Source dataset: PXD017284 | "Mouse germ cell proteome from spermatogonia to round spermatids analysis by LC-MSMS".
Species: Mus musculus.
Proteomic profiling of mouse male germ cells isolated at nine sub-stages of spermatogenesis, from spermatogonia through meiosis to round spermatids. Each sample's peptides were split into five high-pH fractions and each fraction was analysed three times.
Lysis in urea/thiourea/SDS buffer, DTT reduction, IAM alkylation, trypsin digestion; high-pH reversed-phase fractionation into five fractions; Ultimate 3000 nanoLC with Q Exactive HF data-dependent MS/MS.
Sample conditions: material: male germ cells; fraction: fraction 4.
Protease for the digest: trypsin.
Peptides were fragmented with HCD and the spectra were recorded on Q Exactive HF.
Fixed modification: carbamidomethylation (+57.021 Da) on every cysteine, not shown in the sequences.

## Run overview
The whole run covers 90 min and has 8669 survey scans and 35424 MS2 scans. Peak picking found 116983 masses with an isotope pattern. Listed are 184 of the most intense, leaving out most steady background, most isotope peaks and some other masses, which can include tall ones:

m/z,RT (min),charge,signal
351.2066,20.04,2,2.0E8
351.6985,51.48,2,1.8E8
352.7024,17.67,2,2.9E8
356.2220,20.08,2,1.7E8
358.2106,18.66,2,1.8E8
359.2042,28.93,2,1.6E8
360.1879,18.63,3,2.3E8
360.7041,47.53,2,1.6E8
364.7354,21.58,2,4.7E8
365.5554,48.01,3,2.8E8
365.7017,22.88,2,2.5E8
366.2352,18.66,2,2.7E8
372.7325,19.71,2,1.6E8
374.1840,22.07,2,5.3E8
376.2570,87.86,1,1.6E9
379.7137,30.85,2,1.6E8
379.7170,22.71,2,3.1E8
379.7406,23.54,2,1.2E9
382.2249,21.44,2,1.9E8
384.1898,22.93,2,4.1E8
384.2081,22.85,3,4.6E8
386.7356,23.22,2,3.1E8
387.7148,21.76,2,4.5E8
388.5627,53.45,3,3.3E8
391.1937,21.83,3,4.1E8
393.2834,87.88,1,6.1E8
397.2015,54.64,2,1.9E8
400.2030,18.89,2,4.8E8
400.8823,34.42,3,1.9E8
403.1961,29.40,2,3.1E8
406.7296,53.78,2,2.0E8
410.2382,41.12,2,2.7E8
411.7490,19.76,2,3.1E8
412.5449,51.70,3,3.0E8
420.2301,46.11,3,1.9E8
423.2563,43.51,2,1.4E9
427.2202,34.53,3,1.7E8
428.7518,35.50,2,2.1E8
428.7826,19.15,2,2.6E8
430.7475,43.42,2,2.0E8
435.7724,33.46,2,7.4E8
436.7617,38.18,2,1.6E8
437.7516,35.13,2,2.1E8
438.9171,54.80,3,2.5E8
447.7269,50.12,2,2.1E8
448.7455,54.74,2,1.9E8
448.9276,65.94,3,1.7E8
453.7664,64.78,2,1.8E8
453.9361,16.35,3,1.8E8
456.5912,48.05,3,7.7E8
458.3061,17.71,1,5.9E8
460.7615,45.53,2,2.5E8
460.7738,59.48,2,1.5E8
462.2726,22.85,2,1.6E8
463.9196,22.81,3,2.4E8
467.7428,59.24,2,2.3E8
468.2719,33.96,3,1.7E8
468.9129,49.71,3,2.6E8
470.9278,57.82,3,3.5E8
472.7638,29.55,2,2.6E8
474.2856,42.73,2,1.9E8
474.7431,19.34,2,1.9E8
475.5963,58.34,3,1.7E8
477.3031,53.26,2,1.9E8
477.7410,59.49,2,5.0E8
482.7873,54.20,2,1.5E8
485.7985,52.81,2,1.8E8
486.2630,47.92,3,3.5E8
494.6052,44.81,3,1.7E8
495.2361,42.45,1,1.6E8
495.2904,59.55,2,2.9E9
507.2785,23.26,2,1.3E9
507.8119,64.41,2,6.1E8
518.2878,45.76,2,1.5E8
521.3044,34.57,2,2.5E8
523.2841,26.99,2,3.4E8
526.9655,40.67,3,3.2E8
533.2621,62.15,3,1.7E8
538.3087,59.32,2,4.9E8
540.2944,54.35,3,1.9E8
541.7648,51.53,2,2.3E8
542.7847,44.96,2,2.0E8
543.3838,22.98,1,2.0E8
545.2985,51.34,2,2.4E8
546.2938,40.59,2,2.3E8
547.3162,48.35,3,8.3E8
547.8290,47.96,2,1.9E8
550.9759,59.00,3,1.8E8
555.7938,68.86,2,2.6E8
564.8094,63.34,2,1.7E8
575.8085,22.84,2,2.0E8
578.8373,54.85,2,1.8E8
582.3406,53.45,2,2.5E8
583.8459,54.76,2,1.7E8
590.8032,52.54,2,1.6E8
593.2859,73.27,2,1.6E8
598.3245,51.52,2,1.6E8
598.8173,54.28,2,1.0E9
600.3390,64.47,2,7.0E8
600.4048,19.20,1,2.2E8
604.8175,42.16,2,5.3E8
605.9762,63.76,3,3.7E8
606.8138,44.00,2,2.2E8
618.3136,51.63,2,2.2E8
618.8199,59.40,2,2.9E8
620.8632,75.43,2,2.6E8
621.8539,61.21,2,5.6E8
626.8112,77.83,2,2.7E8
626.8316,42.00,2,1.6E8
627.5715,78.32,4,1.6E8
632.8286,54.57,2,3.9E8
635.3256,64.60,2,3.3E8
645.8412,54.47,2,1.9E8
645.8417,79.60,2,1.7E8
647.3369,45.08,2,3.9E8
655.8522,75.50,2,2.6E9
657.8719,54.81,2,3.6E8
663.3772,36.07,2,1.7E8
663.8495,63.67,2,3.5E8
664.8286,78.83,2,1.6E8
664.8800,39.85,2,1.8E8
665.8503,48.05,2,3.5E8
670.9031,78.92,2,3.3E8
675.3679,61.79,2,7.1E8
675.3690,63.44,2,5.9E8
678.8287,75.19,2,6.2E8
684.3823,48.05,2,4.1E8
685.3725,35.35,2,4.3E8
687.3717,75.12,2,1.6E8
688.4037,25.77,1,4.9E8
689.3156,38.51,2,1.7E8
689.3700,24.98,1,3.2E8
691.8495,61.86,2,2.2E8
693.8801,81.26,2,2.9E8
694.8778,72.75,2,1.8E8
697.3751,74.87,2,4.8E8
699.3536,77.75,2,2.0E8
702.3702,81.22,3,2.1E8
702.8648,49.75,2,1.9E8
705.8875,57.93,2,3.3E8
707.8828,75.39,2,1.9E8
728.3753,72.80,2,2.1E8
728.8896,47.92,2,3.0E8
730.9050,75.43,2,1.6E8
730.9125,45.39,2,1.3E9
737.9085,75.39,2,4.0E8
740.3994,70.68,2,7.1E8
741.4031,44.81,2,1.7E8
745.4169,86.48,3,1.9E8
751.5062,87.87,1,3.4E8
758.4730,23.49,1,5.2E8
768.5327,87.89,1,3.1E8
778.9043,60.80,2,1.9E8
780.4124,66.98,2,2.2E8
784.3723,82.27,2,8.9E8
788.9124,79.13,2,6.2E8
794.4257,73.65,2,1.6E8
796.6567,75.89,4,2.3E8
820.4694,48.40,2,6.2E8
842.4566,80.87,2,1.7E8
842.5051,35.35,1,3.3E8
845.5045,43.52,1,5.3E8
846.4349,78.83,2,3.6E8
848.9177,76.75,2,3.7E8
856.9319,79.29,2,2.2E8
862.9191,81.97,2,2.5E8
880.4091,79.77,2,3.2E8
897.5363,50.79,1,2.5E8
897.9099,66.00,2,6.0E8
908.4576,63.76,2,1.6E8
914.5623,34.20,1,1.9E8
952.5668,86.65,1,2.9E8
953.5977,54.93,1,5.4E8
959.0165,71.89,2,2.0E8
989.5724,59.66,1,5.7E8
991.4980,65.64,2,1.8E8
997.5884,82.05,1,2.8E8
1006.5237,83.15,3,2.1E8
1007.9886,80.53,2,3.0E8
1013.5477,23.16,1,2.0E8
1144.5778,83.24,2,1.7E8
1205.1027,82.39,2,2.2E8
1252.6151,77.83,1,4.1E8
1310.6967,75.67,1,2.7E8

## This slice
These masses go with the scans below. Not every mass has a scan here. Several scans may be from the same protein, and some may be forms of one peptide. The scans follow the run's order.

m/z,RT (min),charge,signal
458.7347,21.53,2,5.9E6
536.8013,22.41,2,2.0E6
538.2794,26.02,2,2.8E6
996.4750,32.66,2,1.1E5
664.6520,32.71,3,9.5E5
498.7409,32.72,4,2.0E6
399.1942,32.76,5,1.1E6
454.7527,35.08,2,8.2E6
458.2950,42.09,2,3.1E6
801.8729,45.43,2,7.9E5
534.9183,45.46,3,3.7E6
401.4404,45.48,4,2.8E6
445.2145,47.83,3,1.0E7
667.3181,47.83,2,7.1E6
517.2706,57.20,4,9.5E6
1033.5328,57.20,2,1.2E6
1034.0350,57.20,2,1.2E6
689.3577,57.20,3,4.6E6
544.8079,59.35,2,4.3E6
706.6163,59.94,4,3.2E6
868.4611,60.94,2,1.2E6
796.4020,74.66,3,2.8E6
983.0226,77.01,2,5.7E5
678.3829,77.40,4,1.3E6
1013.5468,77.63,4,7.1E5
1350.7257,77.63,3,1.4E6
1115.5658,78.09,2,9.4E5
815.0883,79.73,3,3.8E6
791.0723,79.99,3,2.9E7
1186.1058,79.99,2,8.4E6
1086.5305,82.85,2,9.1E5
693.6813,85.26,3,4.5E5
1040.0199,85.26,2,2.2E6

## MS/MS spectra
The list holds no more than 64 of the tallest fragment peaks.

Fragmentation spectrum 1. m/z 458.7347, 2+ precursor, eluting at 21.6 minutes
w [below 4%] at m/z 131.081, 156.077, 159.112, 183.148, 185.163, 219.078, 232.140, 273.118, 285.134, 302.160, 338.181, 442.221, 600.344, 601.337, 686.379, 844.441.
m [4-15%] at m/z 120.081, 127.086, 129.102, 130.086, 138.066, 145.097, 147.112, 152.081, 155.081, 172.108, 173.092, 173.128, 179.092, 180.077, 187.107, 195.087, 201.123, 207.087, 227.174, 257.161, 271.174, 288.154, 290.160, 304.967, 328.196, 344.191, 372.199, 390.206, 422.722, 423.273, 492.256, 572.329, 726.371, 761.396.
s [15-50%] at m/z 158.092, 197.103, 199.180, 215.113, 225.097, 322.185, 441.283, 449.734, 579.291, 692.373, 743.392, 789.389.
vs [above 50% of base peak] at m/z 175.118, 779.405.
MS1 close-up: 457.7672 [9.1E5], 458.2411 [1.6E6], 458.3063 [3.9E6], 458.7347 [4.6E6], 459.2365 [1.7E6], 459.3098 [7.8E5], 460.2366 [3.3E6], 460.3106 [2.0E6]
Hits:
#1 HSLSMSVR (0.99)
Assignments: 779.41 is y7 | 175.12 is y1 | 225.10 is b2 | 692.37 is y6 | 158.09 is y1-17 | 579.29 is y5 | 449.73 is prec-18(2+) | 197.10 is a2 | 257.16 is y2-17 | 761.40 is y7-18 | 344.19 is y3-17 | 390.21 is y7(2+) | 173.13 is internal SL-28 | 187.11 is internal SV | 288.15 is internal SLS | 207.09 is b2-18 | 492.26 is y4 | 201.12 is internal SL | 159.11 is internal SV-28 | 219.08 is internal SM | 338.18 is b3

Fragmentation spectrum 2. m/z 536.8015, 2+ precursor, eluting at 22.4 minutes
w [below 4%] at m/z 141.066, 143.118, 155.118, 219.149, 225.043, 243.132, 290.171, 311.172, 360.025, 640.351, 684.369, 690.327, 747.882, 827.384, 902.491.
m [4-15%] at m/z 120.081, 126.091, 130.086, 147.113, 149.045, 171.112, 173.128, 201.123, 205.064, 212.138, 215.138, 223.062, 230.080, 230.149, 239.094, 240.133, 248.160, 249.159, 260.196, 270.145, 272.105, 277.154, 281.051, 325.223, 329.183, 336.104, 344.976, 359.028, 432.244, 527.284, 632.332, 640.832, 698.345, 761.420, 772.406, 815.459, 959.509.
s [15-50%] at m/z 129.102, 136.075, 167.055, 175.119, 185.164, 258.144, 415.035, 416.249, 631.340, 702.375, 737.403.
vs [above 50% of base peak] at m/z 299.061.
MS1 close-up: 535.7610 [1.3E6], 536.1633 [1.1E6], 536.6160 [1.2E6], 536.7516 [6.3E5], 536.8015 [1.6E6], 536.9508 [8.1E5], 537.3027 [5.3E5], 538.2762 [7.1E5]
Hits:
#1 LGSLASQPATK (0.99)
Assignments: 416.25 is y4 | 702.38 is y7 | 129.10 is y1-18 | 631.34 is y6 | 258.14 is b3 | 240.13 is b3-18 | 171.11 is b2 | 147.11 is y1 | 248.16 is y2 | 959.51 is y10 | 270.15 is internal PAT | 815.46 is y8 | 230.15 is a3 | 130.09 is y1-17 | 527.28 is y5-17 | 329.18 is internal GSLA | 143.12 is a2 | 902.49 is y9 | 684.37 is y7-18

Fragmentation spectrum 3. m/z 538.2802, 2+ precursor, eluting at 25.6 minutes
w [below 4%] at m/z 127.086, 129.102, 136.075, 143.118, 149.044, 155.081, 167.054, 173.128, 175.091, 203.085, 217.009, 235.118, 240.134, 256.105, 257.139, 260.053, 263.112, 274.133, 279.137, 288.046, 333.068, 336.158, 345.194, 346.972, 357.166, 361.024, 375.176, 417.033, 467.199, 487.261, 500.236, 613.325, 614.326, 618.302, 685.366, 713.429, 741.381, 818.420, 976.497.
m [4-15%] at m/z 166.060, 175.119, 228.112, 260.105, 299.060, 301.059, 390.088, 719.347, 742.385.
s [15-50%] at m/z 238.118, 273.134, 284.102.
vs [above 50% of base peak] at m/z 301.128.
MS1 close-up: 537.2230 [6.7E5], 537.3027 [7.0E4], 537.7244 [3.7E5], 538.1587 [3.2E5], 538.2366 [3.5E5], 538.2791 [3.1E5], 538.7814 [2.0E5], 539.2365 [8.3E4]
Hits:
#1 VGTVTMGPSAR (0.90)
Assignments: 719.35 is y7 | 175.12 is y1 | 487.26 is y5 | 129.10 is a2 | 618.30 is y6 | 240.13 is b3-18 | 818.42 is y8 | 976.50 is y10

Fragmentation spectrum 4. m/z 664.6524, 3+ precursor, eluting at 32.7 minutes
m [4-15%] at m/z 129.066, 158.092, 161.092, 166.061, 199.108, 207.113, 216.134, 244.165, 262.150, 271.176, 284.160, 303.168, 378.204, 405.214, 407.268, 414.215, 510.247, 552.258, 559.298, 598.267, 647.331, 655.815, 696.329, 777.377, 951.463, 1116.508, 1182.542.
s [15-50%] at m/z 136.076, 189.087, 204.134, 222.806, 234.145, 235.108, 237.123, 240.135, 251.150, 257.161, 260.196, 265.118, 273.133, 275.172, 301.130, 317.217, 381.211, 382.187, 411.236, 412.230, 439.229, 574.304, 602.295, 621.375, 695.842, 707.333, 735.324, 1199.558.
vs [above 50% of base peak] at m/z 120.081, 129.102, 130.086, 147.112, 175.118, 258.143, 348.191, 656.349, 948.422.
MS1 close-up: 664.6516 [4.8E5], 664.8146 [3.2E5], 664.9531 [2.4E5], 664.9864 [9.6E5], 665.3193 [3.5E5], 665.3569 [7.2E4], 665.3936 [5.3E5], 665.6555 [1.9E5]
Hits:
#1 TSLHYPESFHHPFHQK (0.99)
Assignments: 656.35 is y5 | 129.10 is y1-18 | 147.11 is y1 | 258.14 is y2-17 | 120.08 is F immonium | 130.09 is y1-17 | 439.23 is b4 | 412.23 is y3 | 602.30 is b5 | 735.32 is internal PESFHH | 411.24 is a4 | 695.84 is y11(2+) | 136.08 is Y immonium | 382.19 is internal HPF | 189.09 is b2 | 257.16 is y2-18 | 275.17 is y2 | 1199.56 is b10 | 161.09 is a2 | 598.27 is internal PESFH | 559.30 is y4 | 414.22 is internal LHY | 284.16 is b3-18 | 510.25 is internal PFHQ | 777.38 is y12(2+)

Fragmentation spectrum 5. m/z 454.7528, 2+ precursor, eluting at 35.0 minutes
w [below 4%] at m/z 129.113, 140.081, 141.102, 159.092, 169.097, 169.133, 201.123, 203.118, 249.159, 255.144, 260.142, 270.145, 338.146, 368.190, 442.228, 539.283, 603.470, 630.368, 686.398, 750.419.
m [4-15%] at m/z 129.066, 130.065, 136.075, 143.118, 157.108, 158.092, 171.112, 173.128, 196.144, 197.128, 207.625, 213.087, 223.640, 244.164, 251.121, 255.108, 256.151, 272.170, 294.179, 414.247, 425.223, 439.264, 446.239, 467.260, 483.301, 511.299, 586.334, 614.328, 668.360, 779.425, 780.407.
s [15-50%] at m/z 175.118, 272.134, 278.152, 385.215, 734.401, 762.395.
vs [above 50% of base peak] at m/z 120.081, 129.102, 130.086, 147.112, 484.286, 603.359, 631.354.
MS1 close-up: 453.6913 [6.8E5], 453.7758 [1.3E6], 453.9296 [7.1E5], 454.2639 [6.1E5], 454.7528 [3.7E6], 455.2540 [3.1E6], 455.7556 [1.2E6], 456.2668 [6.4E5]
Hits:
#1 RDIVFMK (0.95)
Assignments: 120.08 is F immonium | 631.35 is b5 | 484.29 is b4 | 603.36 is a5 | 130.09 is y1-17 | 129.10 is y1-18 | 147.11 is y1 | 734.40 is a6 | 385.22 is b3 | 278.15 is y2 | 762.40 is b6 | 272.13 is b2 | 467.26 is b4-17 | 255.11 is b2-17 | 425.22 is y3 | 446.24 is prec-17(2+) | 614.33 is b5-17 | 368.19 is b3-17 | 129.11 is a1 | 260.14 is y2-18

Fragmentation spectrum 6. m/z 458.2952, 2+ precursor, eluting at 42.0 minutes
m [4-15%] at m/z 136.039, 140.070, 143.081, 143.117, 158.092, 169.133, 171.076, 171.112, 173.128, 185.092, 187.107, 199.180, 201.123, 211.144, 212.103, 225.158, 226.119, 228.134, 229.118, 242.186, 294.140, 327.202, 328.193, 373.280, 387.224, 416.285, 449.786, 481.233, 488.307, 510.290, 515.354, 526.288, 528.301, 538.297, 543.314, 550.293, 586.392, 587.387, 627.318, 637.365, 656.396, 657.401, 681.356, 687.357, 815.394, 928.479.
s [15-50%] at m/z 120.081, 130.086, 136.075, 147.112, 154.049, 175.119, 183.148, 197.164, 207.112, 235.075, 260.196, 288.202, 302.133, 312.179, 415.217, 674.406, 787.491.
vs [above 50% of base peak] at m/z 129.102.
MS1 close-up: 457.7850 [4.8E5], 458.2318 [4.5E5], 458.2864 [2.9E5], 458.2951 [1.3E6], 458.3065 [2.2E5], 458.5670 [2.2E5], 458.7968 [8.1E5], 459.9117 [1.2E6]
Hits:
#1 KLSVDLIK (0.99)
Assignments: 129.10 is y1-18 | 147.11 is y1 | 130.09 is y1-17 | 302.13 is internal SVD | 415.22 is internal LSVD | 674.41 is y6 | 260.20 is y2 | 787.49 is y7 | 656.40 is b6 | 373.28 is y3 | 242.19 is b2 | 543.31 is b5 | 488.31 is y4 | 526.29 is b5-17 | 449.79 is prec-17(2+) | 225.16 is b2-17

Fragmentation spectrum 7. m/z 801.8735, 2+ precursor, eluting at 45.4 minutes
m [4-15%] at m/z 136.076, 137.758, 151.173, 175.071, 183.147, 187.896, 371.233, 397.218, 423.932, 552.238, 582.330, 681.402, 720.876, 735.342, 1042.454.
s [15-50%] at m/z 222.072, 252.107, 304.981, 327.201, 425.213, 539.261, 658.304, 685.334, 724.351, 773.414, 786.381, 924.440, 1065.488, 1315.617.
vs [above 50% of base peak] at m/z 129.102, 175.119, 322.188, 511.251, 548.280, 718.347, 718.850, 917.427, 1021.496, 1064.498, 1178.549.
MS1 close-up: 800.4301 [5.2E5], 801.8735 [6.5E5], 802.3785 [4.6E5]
Hits:
#1 SSIHNFMTHPEFR (0.99)
Assignments: 1178.55 is y9 | 548.28 is y4 | 1064.50 is y8 | 175.12 is y1 | 322.19 is y2 | 917.43 is y7 | 425.21 is b4 | 786.38 is y6 | 252.11 is internal HN | 685.33 is y5 | 658.30 is y10(2+) | 539.26 is b5 | 1315.62 is y10 | 397.22 is a4 | 175.07 is b2

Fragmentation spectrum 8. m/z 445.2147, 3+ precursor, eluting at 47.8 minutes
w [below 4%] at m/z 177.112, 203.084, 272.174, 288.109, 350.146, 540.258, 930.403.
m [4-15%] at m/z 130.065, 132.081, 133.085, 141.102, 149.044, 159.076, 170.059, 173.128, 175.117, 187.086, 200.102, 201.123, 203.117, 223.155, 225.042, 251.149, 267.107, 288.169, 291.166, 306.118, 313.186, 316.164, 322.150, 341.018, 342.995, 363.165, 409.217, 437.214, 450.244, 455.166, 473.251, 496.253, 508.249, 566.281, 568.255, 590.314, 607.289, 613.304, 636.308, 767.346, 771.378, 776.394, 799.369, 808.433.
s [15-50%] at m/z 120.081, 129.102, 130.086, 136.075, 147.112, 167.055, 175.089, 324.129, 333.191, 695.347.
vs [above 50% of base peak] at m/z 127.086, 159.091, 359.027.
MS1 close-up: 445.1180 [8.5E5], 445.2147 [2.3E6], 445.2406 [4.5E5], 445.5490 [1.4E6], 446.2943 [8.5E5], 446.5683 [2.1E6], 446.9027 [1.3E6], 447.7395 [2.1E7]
Hits:
#1 AMGEHLAQYWK (0.99)
Assignments: 159.09 is W immonium | 175.09 is a2 | 324.13 is internal GEH | 147.11 is y1 | 129.10 is y1-18 | 136.08 is Y immonium | 130.09 is y1-17 | 333.19 is y2 | 695.35 is y5 | 808.43 is y6 | 306.12 is internal GEH-18 | 473.25 is y7(2+) | 496.25 is y3 | 437.21 is internal GEHL | 363.17 is internal AQY | 566.28 is y9(2+) | 313.19 is internal LAQ | 316.16 is y2-17 | 450.24 is internal HLAQ | 607.29 is y4-17 | 455.17 is internal MGEH | 203.08 is b2

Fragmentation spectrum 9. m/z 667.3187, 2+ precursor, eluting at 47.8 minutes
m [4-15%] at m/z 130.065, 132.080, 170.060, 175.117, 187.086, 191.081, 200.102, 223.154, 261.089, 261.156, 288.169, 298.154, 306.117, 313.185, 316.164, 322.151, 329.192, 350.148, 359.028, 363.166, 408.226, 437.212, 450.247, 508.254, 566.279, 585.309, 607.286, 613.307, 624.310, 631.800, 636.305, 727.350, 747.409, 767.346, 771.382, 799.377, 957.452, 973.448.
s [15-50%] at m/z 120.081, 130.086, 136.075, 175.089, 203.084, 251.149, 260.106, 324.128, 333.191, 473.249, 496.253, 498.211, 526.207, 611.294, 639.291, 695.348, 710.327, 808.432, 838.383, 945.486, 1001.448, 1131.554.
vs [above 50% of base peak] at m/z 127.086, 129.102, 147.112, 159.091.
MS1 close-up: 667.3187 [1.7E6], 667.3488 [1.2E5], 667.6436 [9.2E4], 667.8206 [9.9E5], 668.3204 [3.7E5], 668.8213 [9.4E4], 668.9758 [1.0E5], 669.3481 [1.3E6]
Same neutral mass as scan 8, at another charge and at about the same time. The peaks in common include scan 8's b2, y1, y2, y3, y5, y6, y7(2+) and y9(2+).
Hits:
#1 AMGEHLAQYWK (0.99)
Assignments: 159.09 is W immonium | 147.11 is y1 | 129.10 is y1-18 | 333.19 is y2 | 175.09 is a2 | 136.08 is Y immonium | 130.09 is y1-17 | 695.35 is y5 | 838.38 is b8 | 639.29 is b6 | 1001.45 is b9 | 526.21 is b5 | 808.43 is y6 | 203.08 is b2 | 710.33 is b7 | 496.25 is y3 | 473.25 is y7(2+) | 324.13 is internal GEH | 945.49 is y7 | 260.11 is b3 | 1131.55 is y9 | 611.29 is a6 | 498.21 is a5 | 251.15 is internal HL | 223.15 is internal HL-28 | 566.28 is y9(2+) | 363.17 is internal AQY | 316.16 is y2-17 | 973.45 is a9 | 437.21 is internal GEHL | 450.25 is internal HLAQ | 631.80 is y10(2+) | 322.15 is internal YW-28 | 313.19 is internal LAQ | 624.31 is y4 | 200.10 is internal AQ | 607.29 is y4-17 | 306.12 is internal GEH-18 | 350.15 is internal YW

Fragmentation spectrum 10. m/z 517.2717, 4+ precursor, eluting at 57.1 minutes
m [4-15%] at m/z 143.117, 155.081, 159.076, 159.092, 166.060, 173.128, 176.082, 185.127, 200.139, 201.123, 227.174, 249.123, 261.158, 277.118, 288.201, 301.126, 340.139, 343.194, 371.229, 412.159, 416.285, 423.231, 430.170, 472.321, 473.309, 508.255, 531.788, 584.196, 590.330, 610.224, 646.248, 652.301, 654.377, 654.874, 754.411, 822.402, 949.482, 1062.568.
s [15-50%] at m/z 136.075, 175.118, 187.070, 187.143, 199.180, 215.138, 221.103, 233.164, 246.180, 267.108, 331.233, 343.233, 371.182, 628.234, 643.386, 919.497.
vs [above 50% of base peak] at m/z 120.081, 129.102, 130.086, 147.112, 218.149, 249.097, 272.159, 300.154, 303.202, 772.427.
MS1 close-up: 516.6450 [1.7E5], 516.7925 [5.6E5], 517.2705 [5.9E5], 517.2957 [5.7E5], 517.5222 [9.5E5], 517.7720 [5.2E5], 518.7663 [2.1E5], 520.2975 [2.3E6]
Hits:
#1 EHYTDLKDRPFFTGLVK (0.99)
Assignments: 129.10 is y1-18 | 120.08 is F immonium | 147.11 is y1 | 272.16 is internal TGL | 130.09 is y1-17 | 249.10 is b2-18 | 267.11 is b2 | 136.08 is Y immonium | 246.18 is y2 | 628.23 is b5-18 | 590.33 is y10(2+) | 371.23 is internal TGLV | 412.16 is b3-18 | 654.87 is y11(2+)+i | 430.17 is b3 | 654.38 is y11(2+) | 416.29 is y4 | 646.25 is b5

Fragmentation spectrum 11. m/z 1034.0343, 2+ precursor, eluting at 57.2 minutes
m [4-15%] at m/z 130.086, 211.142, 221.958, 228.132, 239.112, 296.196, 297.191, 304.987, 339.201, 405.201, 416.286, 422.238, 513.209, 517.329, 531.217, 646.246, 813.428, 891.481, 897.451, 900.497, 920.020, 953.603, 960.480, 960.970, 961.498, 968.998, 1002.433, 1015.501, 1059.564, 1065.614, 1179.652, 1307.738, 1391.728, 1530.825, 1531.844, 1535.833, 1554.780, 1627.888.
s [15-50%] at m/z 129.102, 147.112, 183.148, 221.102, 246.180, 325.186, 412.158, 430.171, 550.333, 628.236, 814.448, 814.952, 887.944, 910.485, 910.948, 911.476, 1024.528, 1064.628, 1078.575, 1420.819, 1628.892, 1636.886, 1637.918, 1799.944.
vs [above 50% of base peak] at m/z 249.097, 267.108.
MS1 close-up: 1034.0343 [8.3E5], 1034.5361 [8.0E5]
Hits:
#1 EHYTDLKDRPFFTGLVK picked at isotope +1 (0.99)
Assignments: 267.11 is b2 | 249.10 is b2-18 | 430.17 is b3 | 1024.53 is prec-18(2+) | 1064.63 is y9 | 147.11 is y1 | 129.10 is y1-18 | 1799.94 is y15 | 1636.89 is y14 | 412.16 is b3-18 | 246.18 is y2 | 1420.82 is y12 | 910.95 is b15(2+) | 628.24 is b5-18 | 646.25 is b5 | 130.09 is y1-17 | 239.11 is a2 | 969.00 is y16(2+) | 1307.74 is y11 | 900.50 is y15(2+) | 416.29 is y4 | 1535.83 is y13 | 1179.65 is y10 | 960.48 is b16(2+) | 531.22 is b4 | 513.21 is b4-18 | 517.33 is y5 | 1002.43 is b8 | 891.48 is y8-17

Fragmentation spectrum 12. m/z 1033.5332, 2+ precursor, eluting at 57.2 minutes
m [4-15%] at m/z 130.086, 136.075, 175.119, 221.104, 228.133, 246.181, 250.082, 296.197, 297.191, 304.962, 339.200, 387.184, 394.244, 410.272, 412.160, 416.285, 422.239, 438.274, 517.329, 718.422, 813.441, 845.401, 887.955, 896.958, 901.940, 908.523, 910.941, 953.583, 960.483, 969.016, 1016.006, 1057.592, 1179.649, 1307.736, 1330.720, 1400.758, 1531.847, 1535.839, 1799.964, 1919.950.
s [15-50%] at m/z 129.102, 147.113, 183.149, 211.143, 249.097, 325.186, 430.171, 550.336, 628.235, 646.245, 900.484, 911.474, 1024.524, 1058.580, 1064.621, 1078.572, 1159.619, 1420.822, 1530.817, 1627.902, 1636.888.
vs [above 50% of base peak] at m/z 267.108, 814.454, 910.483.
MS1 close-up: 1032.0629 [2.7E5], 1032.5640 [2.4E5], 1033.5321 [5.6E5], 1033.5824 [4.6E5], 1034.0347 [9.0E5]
Same neutral mass as scan 10, in a different charge state and at about the same time. Recurring here: scan 10's b2, b3, b5, y1, y2 and y4.
Hits:
#1 EHYTDLKDRPFFTGLVK (0.99)
Assignments: 267.11 is b2 | 249.10 is b2-18 | 430.17 is b3 | 1636.89 is y14 | 1024.52 is prec-18(2+) | 147.11 is y1 | 1064.62 is y9 | 1420.82 is y12 | 129.10 is y1-18 | 628.24 is b5-18 | 646.25 is b5 | 900.48 is y15(2+) | 416.29 is y4 | 910.94 is b15(2+) | 1535.84 is y13 | 412.16 is b3-18 | 130.09 is y1-17 | 1799.96 is y15 | 246.18 is y2 | 908.52 is y8 | 845.40 is b14-18(2+) | 960.48 is b16(2+) | 969.02 is y16(2+) | 1179.65 is y10 | 1307.74 is y11 | 1919.95 is b16 | 136.08 is Y immonium | 517.33 is y5 | 901.94 is b15-18(2+)

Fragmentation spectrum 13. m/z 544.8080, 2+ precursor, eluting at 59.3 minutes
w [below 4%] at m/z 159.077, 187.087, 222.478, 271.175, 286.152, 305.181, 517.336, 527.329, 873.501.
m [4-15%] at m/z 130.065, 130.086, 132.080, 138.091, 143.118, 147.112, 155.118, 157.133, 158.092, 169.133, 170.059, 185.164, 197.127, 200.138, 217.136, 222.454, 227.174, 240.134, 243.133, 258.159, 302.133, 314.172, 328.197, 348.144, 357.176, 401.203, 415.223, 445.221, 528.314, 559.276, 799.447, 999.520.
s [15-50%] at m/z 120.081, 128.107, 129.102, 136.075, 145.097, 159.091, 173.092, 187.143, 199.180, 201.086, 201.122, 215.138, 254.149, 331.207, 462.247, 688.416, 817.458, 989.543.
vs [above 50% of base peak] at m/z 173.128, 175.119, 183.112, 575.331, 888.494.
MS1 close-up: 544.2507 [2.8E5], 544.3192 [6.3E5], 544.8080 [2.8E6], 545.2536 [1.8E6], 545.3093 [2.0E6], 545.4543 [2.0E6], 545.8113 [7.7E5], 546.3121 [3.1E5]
Hits:
#1 VTAELLMGVR (0.99)
Assignments: 888.49 is y8 | 173.13 is a2 | 575.33 is y5 | 175.12 is y1 | 183.11 is b2-18 | 688.42 is y6 | 817.46 is y7 | 989.54 is y9 | 462.25 is y4 | 201.12 is b2 | 173.09 is internal TA | 254.15 is b3-18 | 331.21 is y3 | 145.10 is internal TA-28 | 199.18 is internal LL-28 | 201.09 is internal AE | 215.14 is internal EL-28 | 314.17 is internal AEL | 158.09 is y1-17 | 302.13 is internal TAE | 243.13 is internal EL | 227.17 is internal LL | 445.22 is y4-17 | 401.20 is b4 | 799.45 is y7-18

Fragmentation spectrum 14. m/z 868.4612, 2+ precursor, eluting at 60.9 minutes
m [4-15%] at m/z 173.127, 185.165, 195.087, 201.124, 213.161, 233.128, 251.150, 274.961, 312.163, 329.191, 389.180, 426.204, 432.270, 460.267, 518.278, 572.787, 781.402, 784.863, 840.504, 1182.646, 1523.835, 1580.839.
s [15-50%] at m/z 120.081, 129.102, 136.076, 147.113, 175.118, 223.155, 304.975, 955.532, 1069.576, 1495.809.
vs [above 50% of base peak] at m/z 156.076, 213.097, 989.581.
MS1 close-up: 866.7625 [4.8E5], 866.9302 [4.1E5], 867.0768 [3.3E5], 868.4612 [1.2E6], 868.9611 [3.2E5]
Hits:
#1 RFGVPVIADGGIQNVGH (0.99)
Assignments: 156.08 is y1 | 213.10 is y2 | 955.53 is b9 | 120.08 is F immonium | 1069.58 is b11 | 1580.84 is b16 | 195.09 is y2-18 | 1182.65 is b12 | 312.16 is y3 | 460.27 is b4 | 426.20 is y4 | 185.17 is internal VI-28 | 1523.84 is b15 | 213.16 is internal VI | 840.50 is b8 | 432.27 is a4 | 781.40 is y8

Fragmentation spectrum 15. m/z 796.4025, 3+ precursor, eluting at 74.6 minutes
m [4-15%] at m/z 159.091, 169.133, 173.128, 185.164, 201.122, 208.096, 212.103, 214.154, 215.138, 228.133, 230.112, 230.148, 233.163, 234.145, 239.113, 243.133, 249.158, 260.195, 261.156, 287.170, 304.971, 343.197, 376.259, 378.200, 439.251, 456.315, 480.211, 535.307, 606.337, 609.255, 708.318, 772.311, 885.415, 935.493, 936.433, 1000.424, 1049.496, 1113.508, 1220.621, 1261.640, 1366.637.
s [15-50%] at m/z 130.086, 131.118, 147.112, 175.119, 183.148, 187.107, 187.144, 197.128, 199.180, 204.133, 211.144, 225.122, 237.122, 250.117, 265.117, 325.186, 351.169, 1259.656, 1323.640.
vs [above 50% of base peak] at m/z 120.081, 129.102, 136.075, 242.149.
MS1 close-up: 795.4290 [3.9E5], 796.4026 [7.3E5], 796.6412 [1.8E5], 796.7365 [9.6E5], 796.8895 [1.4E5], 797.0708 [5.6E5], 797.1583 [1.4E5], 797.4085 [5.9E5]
Hits:
#1 IQTYLESTKPIIDLYEEM(ox)GK (0.99)
Assignments: 129.10 is y1-18 | 136.08 is Y immonium | 242.15 is b2 | 1323.64 is y11 | 1259.66 is y11-64 | 147.11 is y1 | 225.12 is b2-17 | 130.09 is y1-17 | 187.11 is y2-17 | 351.17 is y3 | 325.19 is b3-18 | 204.13 is y2 | 343.20 is b3 | 1000.42 is y8 | 772.31 is y6 | 936.43 is y8-64 | 708.32 is y6-64 | 287.17 is y3-64 | 378.20 is internal TYL | 439.25 is internal PIID | 609.26 is y5 | 1113.51 is y9 | 214.15 is a2 | 480.21 is y4

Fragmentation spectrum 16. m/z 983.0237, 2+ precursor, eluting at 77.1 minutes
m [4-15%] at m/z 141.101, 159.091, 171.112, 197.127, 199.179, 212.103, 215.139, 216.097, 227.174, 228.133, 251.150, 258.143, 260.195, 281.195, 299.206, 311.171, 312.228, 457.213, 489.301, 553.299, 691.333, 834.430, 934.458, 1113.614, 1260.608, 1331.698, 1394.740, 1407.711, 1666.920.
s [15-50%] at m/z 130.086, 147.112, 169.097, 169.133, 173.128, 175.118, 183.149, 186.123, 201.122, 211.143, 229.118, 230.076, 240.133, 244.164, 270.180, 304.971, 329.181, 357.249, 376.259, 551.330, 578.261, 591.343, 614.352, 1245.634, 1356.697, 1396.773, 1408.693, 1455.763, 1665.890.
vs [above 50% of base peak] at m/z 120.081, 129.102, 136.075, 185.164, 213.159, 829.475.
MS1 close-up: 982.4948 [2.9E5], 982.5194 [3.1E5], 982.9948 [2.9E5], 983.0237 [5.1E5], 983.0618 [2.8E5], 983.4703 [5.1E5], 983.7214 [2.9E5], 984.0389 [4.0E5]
Hits:
#1 KELSVMNSEELISFPLK picked at isotope +1 (0.90)
Assignments: 129.10 is y1-18 | 120.08 is F immonium | 357.25 is y3 | 147.11 is y1 | 130.09 is y1-17 | 591.34 is y5 | 240.13 is b2-18 | 258.14 is b2 | 260.20 is y2 | 1407.71 is y12 | 1260.61 is b11

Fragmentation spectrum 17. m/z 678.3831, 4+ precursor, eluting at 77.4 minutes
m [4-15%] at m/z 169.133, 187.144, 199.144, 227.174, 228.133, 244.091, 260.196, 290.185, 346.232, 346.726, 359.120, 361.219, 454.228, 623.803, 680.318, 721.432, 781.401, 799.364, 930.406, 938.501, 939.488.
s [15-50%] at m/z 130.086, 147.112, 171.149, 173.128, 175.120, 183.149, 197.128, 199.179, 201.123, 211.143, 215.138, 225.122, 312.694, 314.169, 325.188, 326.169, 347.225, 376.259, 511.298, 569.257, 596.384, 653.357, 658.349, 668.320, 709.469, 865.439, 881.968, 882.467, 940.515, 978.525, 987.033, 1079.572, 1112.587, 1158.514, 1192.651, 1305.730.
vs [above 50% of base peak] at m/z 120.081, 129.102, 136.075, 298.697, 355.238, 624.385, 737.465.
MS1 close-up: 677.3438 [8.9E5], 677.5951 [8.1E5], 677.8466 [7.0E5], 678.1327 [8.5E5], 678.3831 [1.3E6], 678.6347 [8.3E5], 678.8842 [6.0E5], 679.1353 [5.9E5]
Hits:
#1 RKPEIIPLNEDVLLTLGKEEFQK picked at isotope +1 (0.99)
Assignments: 624.39 is b5 | 129.10 is y1-18 | 737.47 is b6 | 120.08 is F immonium | 709.47 is a6 | 865.44 is y7 | 147.11 is y1 | 1079.57 is y9 | 511.30 is b4 | 312.69 is b5(2+) | 569.26 is internal PLNED | 130.09 is y1-17 | 978.53 is y8 | 1192.65 is y10 | 987.03 is y17(2+) | 596.38 is a5 | 1305.73 is b11 | 882.47 is y15(2+)+i | 668.32 is internal PLNEDV | 325.19 is internal PLN | 658.35 is y17(3+) | 653.36 is b11(2+) | 881.97 is y15(2+) | 938.50 is y16(2+) | 359.12 is internal NED | 680.32 is y5 | 454.23 is internal PLNE

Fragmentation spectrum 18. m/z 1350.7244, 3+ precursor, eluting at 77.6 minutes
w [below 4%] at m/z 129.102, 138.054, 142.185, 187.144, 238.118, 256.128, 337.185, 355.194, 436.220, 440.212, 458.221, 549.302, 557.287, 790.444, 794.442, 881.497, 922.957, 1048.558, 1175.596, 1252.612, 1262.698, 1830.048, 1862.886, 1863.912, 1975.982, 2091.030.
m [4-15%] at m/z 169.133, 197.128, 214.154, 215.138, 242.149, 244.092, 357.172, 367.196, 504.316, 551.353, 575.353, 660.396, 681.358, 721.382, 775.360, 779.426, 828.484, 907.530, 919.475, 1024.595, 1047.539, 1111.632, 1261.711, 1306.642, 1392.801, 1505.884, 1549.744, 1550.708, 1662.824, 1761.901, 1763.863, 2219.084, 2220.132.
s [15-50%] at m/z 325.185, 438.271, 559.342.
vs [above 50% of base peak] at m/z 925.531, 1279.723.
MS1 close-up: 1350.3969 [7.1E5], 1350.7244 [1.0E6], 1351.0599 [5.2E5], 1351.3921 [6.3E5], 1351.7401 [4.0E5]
Hits:
#1 KYVLASQEQQMNEIVTIDQPVQIIPASVPPATPTTIK picked at isotope +2 (0.99)
Assignments: 925.53 is y9 | 1279.72 is y13 | 325.19 is internal QPV | 438.27 is internal PVQI | 559.34 is y5 | 1392.80 is y14 | 1662.82 is b14 | 1761.90 is b15 | 775.36 is b13(2+) | 551.35 is internal PVQII | 907.53 is y9-18 | 575.35 is b5 | 828.48 is y8 | 169.13 is internal PV-28 | 1306.64 is b11 | 197.13 is internal PV | 367.20 is internal PPAT | 1549.74 is b13 | 357.17 is internal NEI | 214.15 is internal QI-28 | 1111.63 is y11 | 504.32 is b4 | 660.40 is y6 | 1047.54 is b9 | 244.09 is internal NE | 1505.88 is y15 | 2219.08 is b19 | 919.48 is b8 | 1024.60 is y10 | 215.14 is internal TI | 1261.71 is y13-18 | 242.15 is internal QI | 1830.05 is y18 | 1175.60 is b10 | 1975.98 is b17 | 549.30 is internal PASVPP | 129.10 is y1-18 | 790.44 is b7 | 1262.70 is y13-17 | 256.13 is internal PAS | 458.22 is internal TIDQ | 238.12 is internal PAS-18 | 440.21 is internal DQPV | 1862.89 is b16 | 2091.03 is b18 | 187.14 is internal TI-28 | 922.96 is b16-18(2+) | 355.19 is internal PASV

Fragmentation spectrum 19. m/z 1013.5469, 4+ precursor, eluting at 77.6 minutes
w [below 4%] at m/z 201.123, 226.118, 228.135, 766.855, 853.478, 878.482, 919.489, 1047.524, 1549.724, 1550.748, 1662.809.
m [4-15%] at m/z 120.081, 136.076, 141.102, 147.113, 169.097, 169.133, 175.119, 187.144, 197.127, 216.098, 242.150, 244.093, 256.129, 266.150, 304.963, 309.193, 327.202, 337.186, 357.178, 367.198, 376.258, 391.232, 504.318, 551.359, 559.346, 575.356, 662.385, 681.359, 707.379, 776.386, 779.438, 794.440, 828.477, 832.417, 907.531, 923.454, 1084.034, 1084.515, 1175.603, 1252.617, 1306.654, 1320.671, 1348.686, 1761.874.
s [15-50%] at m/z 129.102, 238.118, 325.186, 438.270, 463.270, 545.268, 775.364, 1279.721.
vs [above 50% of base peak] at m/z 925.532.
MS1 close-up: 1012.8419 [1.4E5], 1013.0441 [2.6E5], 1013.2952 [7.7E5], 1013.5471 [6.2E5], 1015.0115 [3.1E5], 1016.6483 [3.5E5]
Hits:
#1 KYVLASQEQQMNEIVTIDQPVQIIPASVPPATPTTIK picked at isotope +3 (0.90)
Assignments: 925.53 is y9 | 1279.72 is y13 | 325.19 is internal QPV | 463.27 is y9(2+) | 238.12 is internal PAS-18 | 775.36 is b13(2+) | 129.10 is y1-18 | 438.27 is internal PVQI | 559.35 is y5 | 169.10 is internal PA | 575.36 is b5 | 197.13 is internal PV | 136.08 is Y immonium | 256.13 is internal PAS | 923.45 is b16-17(2+) | 828.48 is y8 | 169.13 is internal PV-28 | 907.53 is y9-18 | 244.09 is internal NE | 367.20 is internal PPAT | 147.11 is y1 | 504.32 is b4 | 1175.60 is b10 | 242.15 is internal QI | 662.39 is b6 | 141.10 is internal PA-28 | 216.10 is internal SQ | 391.23 is b3 | 1306.65 is b11 | 266.15 is internal PPA | 357.18 is internal NEI | 1761.87 is b15 | 919.49 is b8 | 201.12 is internal VT | 1662.81 is b14 | 228.14 is internal VQ | 226.12 is internal QP | 1549.72 is b13 | 766.86 is b13-17(2+)

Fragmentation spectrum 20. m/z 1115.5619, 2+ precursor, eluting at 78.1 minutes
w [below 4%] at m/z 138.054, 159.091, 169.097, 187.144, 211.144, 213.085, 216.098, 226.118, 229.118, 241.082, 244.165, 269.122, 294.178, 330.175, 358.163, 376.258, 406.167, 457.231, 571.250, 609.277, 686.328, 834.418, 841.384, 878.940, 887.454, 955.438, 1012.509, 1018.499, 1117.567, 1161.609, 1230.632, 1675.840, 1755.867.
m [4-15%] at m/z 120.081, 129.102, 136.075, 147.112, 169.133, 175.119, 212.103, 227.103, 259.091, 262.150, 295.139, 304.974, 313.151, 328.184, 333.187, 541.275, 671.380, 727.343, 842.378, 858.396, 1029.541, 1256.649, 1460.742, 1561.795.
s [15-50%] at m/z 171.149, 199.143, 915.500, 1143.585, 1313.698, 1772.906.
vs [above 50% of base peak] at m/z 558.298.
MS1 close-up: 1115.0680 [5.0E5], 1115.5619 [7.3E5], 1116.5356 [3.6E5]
Hits:
#1 VVEEPNTFGLNNPFLPQASR picked at isotope +1 (0.99)
Assignments: 558.30 is y5 | 915.50 is y8 | 1313.70 is y12 | 199.14 is b2 | 171.15 is a2 | 1772.91 is y16 | 1143.59 is y10 | 671.38 is y6 | 175.12 is y1 | 212.10 is internal PN | 1460.74 is y13 | 262.15 is y2 | 313.15 is internal PNT | 1029.54 is y9 | 328.18 is b3 | 295.14 is internal PNT-18 | 120.08 is F immonium | 259.09 is internal EE | 1561.80 is y14 | 333.19 is y3 | 541.28 is y5-17 | 227.10 is internal EP | 226.12 is internal PQ | 241.08 is internal EE-18 | 1755.87 is y16-17 | 216.10 is internal NT | 457.23 is b4 | 955.44 is b9-18 | 211.14 is internal LP | 1012.51 is y9-17 | 1675.84 is y15 | 229.12 is internal VE

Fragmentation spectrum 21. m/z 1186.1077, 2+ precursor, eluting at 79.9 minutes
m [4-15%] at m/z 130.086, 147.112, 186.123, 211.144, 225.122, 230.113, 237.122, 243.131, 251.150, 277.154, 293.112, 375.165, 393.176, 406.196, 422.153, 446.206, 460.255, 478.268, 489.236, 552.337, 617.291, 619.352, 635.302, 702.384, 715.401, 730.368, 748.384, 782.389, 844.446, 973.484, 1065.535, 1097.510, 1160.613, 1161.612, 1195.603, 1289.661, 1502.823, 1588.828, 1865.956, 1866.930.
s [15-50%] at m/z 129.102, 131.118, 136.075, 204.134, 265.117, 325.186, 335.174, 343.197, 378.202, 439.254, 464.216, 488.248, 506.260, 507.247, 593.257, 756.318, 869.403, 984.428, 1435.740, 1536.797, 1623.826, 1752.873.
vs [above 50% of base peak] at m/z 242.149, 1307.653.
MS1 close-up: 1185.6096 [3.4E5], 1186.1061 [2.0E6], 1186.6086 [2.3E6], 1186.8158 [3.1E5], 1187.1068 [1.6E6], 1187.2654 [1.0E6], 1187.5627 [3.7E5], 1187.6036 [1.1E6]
Relative to scan 15, this peptide measures about 15.98 Da lighter. The peaks in common include scan 15's b2, b3, y1 and y2. Shifted by that mass: that scan's y4 to 464.22, y5 to 593.26, y6 to 756.32, y8 to 984.43, y9 to 1097.51.
Hits:
#1 IQTYLESTKPIIDLYEEMGK (0.99)
Assignments: 1307.65 is y11 | 242.15 is b2 | 204.13 is y2 | 343.20 is b3 | 335.17 is y3 | 129.10 is y1-18 | 325.19 is b3-18 | 869.40 is y7 | 1623.83 is y14 | 464.22 is y4 | 1752.87 is y15 | 265.12 is internal TY | 488.25 is b4-18 | 506.26 is b4 | 984.43 is y8 | 756.32 is y6 | 593.26 is y5 | 136.08 is Y immonium | 378.20 is internal TYL | 1435.74 is y12 | 439.25 is internal PIID | 507.25 is internal TYLE | 1536.80 is y13 | 446.21 is y4-18 | 489.24 is b4-17 | 1865.96 is y16 | 147.11 is y1 | 243.13 is internal LE | 1097.51 is y9 | 225.12 is b2-17 | 748.38 is b6 | 1065.54 is y18(2+) | 393.18 is internal QTY | 552.34 is internal PIIDL | 230.11 is internal QT | 237.12 is internal TY-28 | 406.20 is internal YLE | 186.12 is y2-18 | 478.27 is a4 | 277.15 is internal YL | 715.40 is internal PIIDLY | 730.37 is b6-18 | 293.11 is internal YE | 422.15 is internal YEE | 211.14 is internal PI | 130.09 is y1-17 | 375.17 is internal QTY-18 | 1161.61 is b10

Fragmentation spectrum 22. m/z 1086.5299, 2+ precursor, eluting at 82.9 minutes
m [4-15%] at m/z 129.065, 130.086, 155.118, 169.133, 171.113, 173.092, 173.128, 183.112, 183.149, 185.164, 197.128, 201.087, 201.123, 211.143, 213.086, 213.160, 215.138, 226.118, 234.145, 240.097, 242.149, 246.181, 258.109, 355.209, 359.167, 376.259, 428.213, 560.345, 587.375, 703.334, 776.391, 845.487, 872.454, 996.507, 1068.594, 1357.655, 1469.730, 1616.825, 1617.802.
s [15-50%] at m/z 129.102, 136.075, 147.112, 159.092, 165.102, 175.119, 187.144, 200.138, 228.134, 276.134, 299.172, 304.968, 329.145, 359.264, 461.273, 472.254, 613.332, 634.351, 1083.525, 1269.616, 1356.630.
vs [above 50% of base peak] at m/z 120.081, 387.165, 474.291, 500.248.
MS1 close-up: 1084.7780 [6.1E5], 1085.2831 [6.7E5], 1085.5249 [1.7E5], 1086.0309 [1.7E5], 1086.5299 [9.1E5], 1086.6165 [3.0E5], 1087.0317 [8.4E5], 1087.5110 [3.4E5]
Hits:
#1 NIAEQFLSWSGYSEVNLSK (0.99)
Assignments: 120.08 is F immonium | 228.13 is b2 | 200.14 is a2 | 129.10 is y1-18 | 147.11 is y1 | 136.08 is Y immonium | 1356.63 is y12 | 1083.53 is y10 | 159.09 is W immonium | 461.27 is y4 | 1269.62 is y11 | 329.15 is internal AEQ | 299.17 is b3 | 996.51 is y9 | 234.15 is y2 | 1469.73 is y13 | 428.21 is b4 | 130.09 is y1-17 | 560.35 is y5 | 1616.83 is y14 | 703.33 is b6

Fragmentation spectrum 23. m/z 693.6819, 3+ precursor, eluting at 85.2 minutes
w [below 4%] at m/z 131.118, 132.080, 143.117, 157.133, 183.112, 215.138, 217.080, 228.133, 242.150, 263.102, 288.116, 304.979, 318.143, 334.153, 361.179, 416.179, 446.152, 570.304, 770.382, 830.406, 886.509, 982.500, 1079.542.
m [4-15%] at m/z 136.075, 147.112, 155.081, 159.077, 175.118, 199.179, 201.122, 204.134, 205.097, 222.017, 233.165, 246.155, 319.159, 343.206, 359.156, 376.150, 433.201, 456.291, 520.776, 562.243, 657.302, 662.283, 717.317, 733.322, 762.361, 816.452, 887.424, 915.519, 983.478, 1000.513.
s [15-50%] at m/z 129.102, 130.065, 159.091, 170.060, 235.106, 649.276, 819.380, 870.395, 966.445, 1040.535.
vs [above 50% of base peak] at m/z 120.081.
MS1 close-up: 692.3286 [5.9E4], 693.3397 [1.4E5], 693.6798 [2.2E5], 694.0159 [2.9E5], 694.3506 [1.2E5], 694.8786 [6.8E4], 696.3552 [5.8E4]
Hits:
#1 GPYDVANLGLLFGLSENDGK (0.99)
Assignments: 120.08 is F immonium | 819.38 is y8 | 649.28 is y6 | 966.45 is y9 | 870.40 is b9-17 | 129.10 is y1-18 | 204.13 is y2 | 983.48 is b10-17 | 762.36 is y7 | 147.11 is y1 | 562.24 is y5 | 433.20 is y4 | 887.42 is b9 | 136.08 is Y immonium | 717.32 is b7 | 155.08 is b2 | 201.12 is internal LS | 1000.51 is b10 | 319.16 is y3 | 205.10 is internal FG | 376.15 is internal PYD | 982.50 is b10-18 | 830.41 is b8 | 217.08 is internal SE | 318.14 is b3 | 183.11 is internal LS-18 | 228.13 is internal NL | 446.15 is internal SEND | 1079.54 is y10 | 416.18 is y4-17

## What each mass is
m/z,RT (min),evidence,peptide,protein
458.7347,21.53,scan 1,HSLSMSVR,Trappc8
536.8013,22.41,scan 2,LGSLASQPATK,Acat1
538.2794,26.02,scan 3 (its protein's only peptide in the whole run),VGTVTMGPSAR,Med20 (rests on one peptide)
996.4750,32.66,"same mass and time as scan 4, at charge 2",TSLHYPESFHHPFHQK,Trappc8
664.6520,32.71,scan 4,TSLHYPESFHHPFHQK,Trappc8
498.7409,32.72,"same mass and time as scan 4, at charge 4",TSLHYPESFHHPFHQK,Trappc8
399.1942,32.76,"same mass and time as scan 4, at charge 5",TSLHYPESFHHPFHQK,Trappc8
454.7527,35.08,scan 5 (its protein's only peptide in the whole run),RDIVFMK,Gal3st1 (or a close relative) (rests on one peptide)
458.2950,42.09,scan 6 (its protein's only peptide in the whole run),KLSVDLIK,Dyrk1b (or a close relative) (rests on one peptide)
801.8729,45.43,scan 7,SSIHNFMTHPEFR,Atp2b1
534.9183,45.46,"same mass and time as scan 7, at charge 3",SSIHNFMTHPEFR,Atp2b1
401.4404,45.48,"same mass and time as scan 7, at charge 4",SSIHNFMTHPEFR,Atp2b1
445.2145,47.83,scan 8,AMGEHLAQYWK,Morc2a (or a close relative)
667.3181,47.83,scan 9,AMGEHLAQYWK,Morc2a (or a close relative)
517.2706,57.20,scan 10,EHYTDLKDRPFFTGLVK,Nme1
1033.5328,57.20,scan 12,EHYTDLKDRPFFTGLVK,Nme1
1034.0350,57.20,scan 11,EHYTDLKDRPFFTGLVK picked at isotope +1,Nme1
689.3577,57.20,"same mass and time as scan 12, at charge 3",EHYTDLKDRPFFTGLVK,Nme1
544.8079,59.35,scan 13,VTAELLMGVR,Paxip1
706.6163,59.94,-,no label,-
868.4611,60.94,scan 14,RFGVPVIADGGIQNVGH,Impdh2
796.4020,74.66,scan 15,IQTYLESTKPIIDLYEEM(ox)GK,Cmpk1
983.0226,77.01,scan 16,KELSVMNSEELISFPLK picked at isotope +1,Morc2a
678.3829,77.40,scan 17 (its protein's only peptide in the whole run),RKPEIIPLNEDVLLTLGKEEFQK picked at isotope +1,Cenpk (rests on one peptide)
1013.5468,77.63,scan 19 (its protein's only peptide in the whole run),KYVLASQEQQMNEIVTIDQPVQIIPASVPPATPTTIK picked at isotope +3,Gabpa (rests on one peptide)
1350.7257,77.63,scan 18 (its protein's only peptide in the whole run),KYVLASQEQQMNEIVTIDQPVQIIPASVPPATPTTIK picked at isotope +2,Gabpa (rests on one peptide)
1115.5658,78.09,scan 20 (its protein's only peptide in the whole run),VVEEPNTFGLNNPFLPQASR picked at isotope +1,Gnptg (rests on one peptide)
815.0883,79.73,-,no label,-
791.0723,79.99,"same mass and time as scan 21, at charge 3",IQTYLESTKPIIDLYEEMGK,Cmpk1
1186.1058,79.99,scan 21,IQTYLESTKPIIDLYEEMGK,Cmpk1
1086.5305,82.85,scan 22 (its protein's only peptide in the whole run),NIAEQFLSWSGYSEVNLSK,Pola1 (rests on one peptide)
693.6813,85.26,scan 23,GPYDVANLGLLFGLSENDGK,Rpp30
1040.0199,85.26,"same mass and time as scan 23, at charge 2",GPYDVANLGLLFGLSENDGK,Rpp30

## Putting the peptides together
- Scans 1 and 4: 2 peptides of Trafficking protein particle complex 8 (Trappc8, A0A286YCX6). These scans cover residues 866-873 and 1314-1329 of its 1437 residues.
- Scans 8, 9 and 16: 2 peptides of ATPase MORC2A (Morc2a, Q69ZX6). These scans cover residues 442-452 and 930-946 of its 1030 residues. 1 of the peptides could also come from a close relative.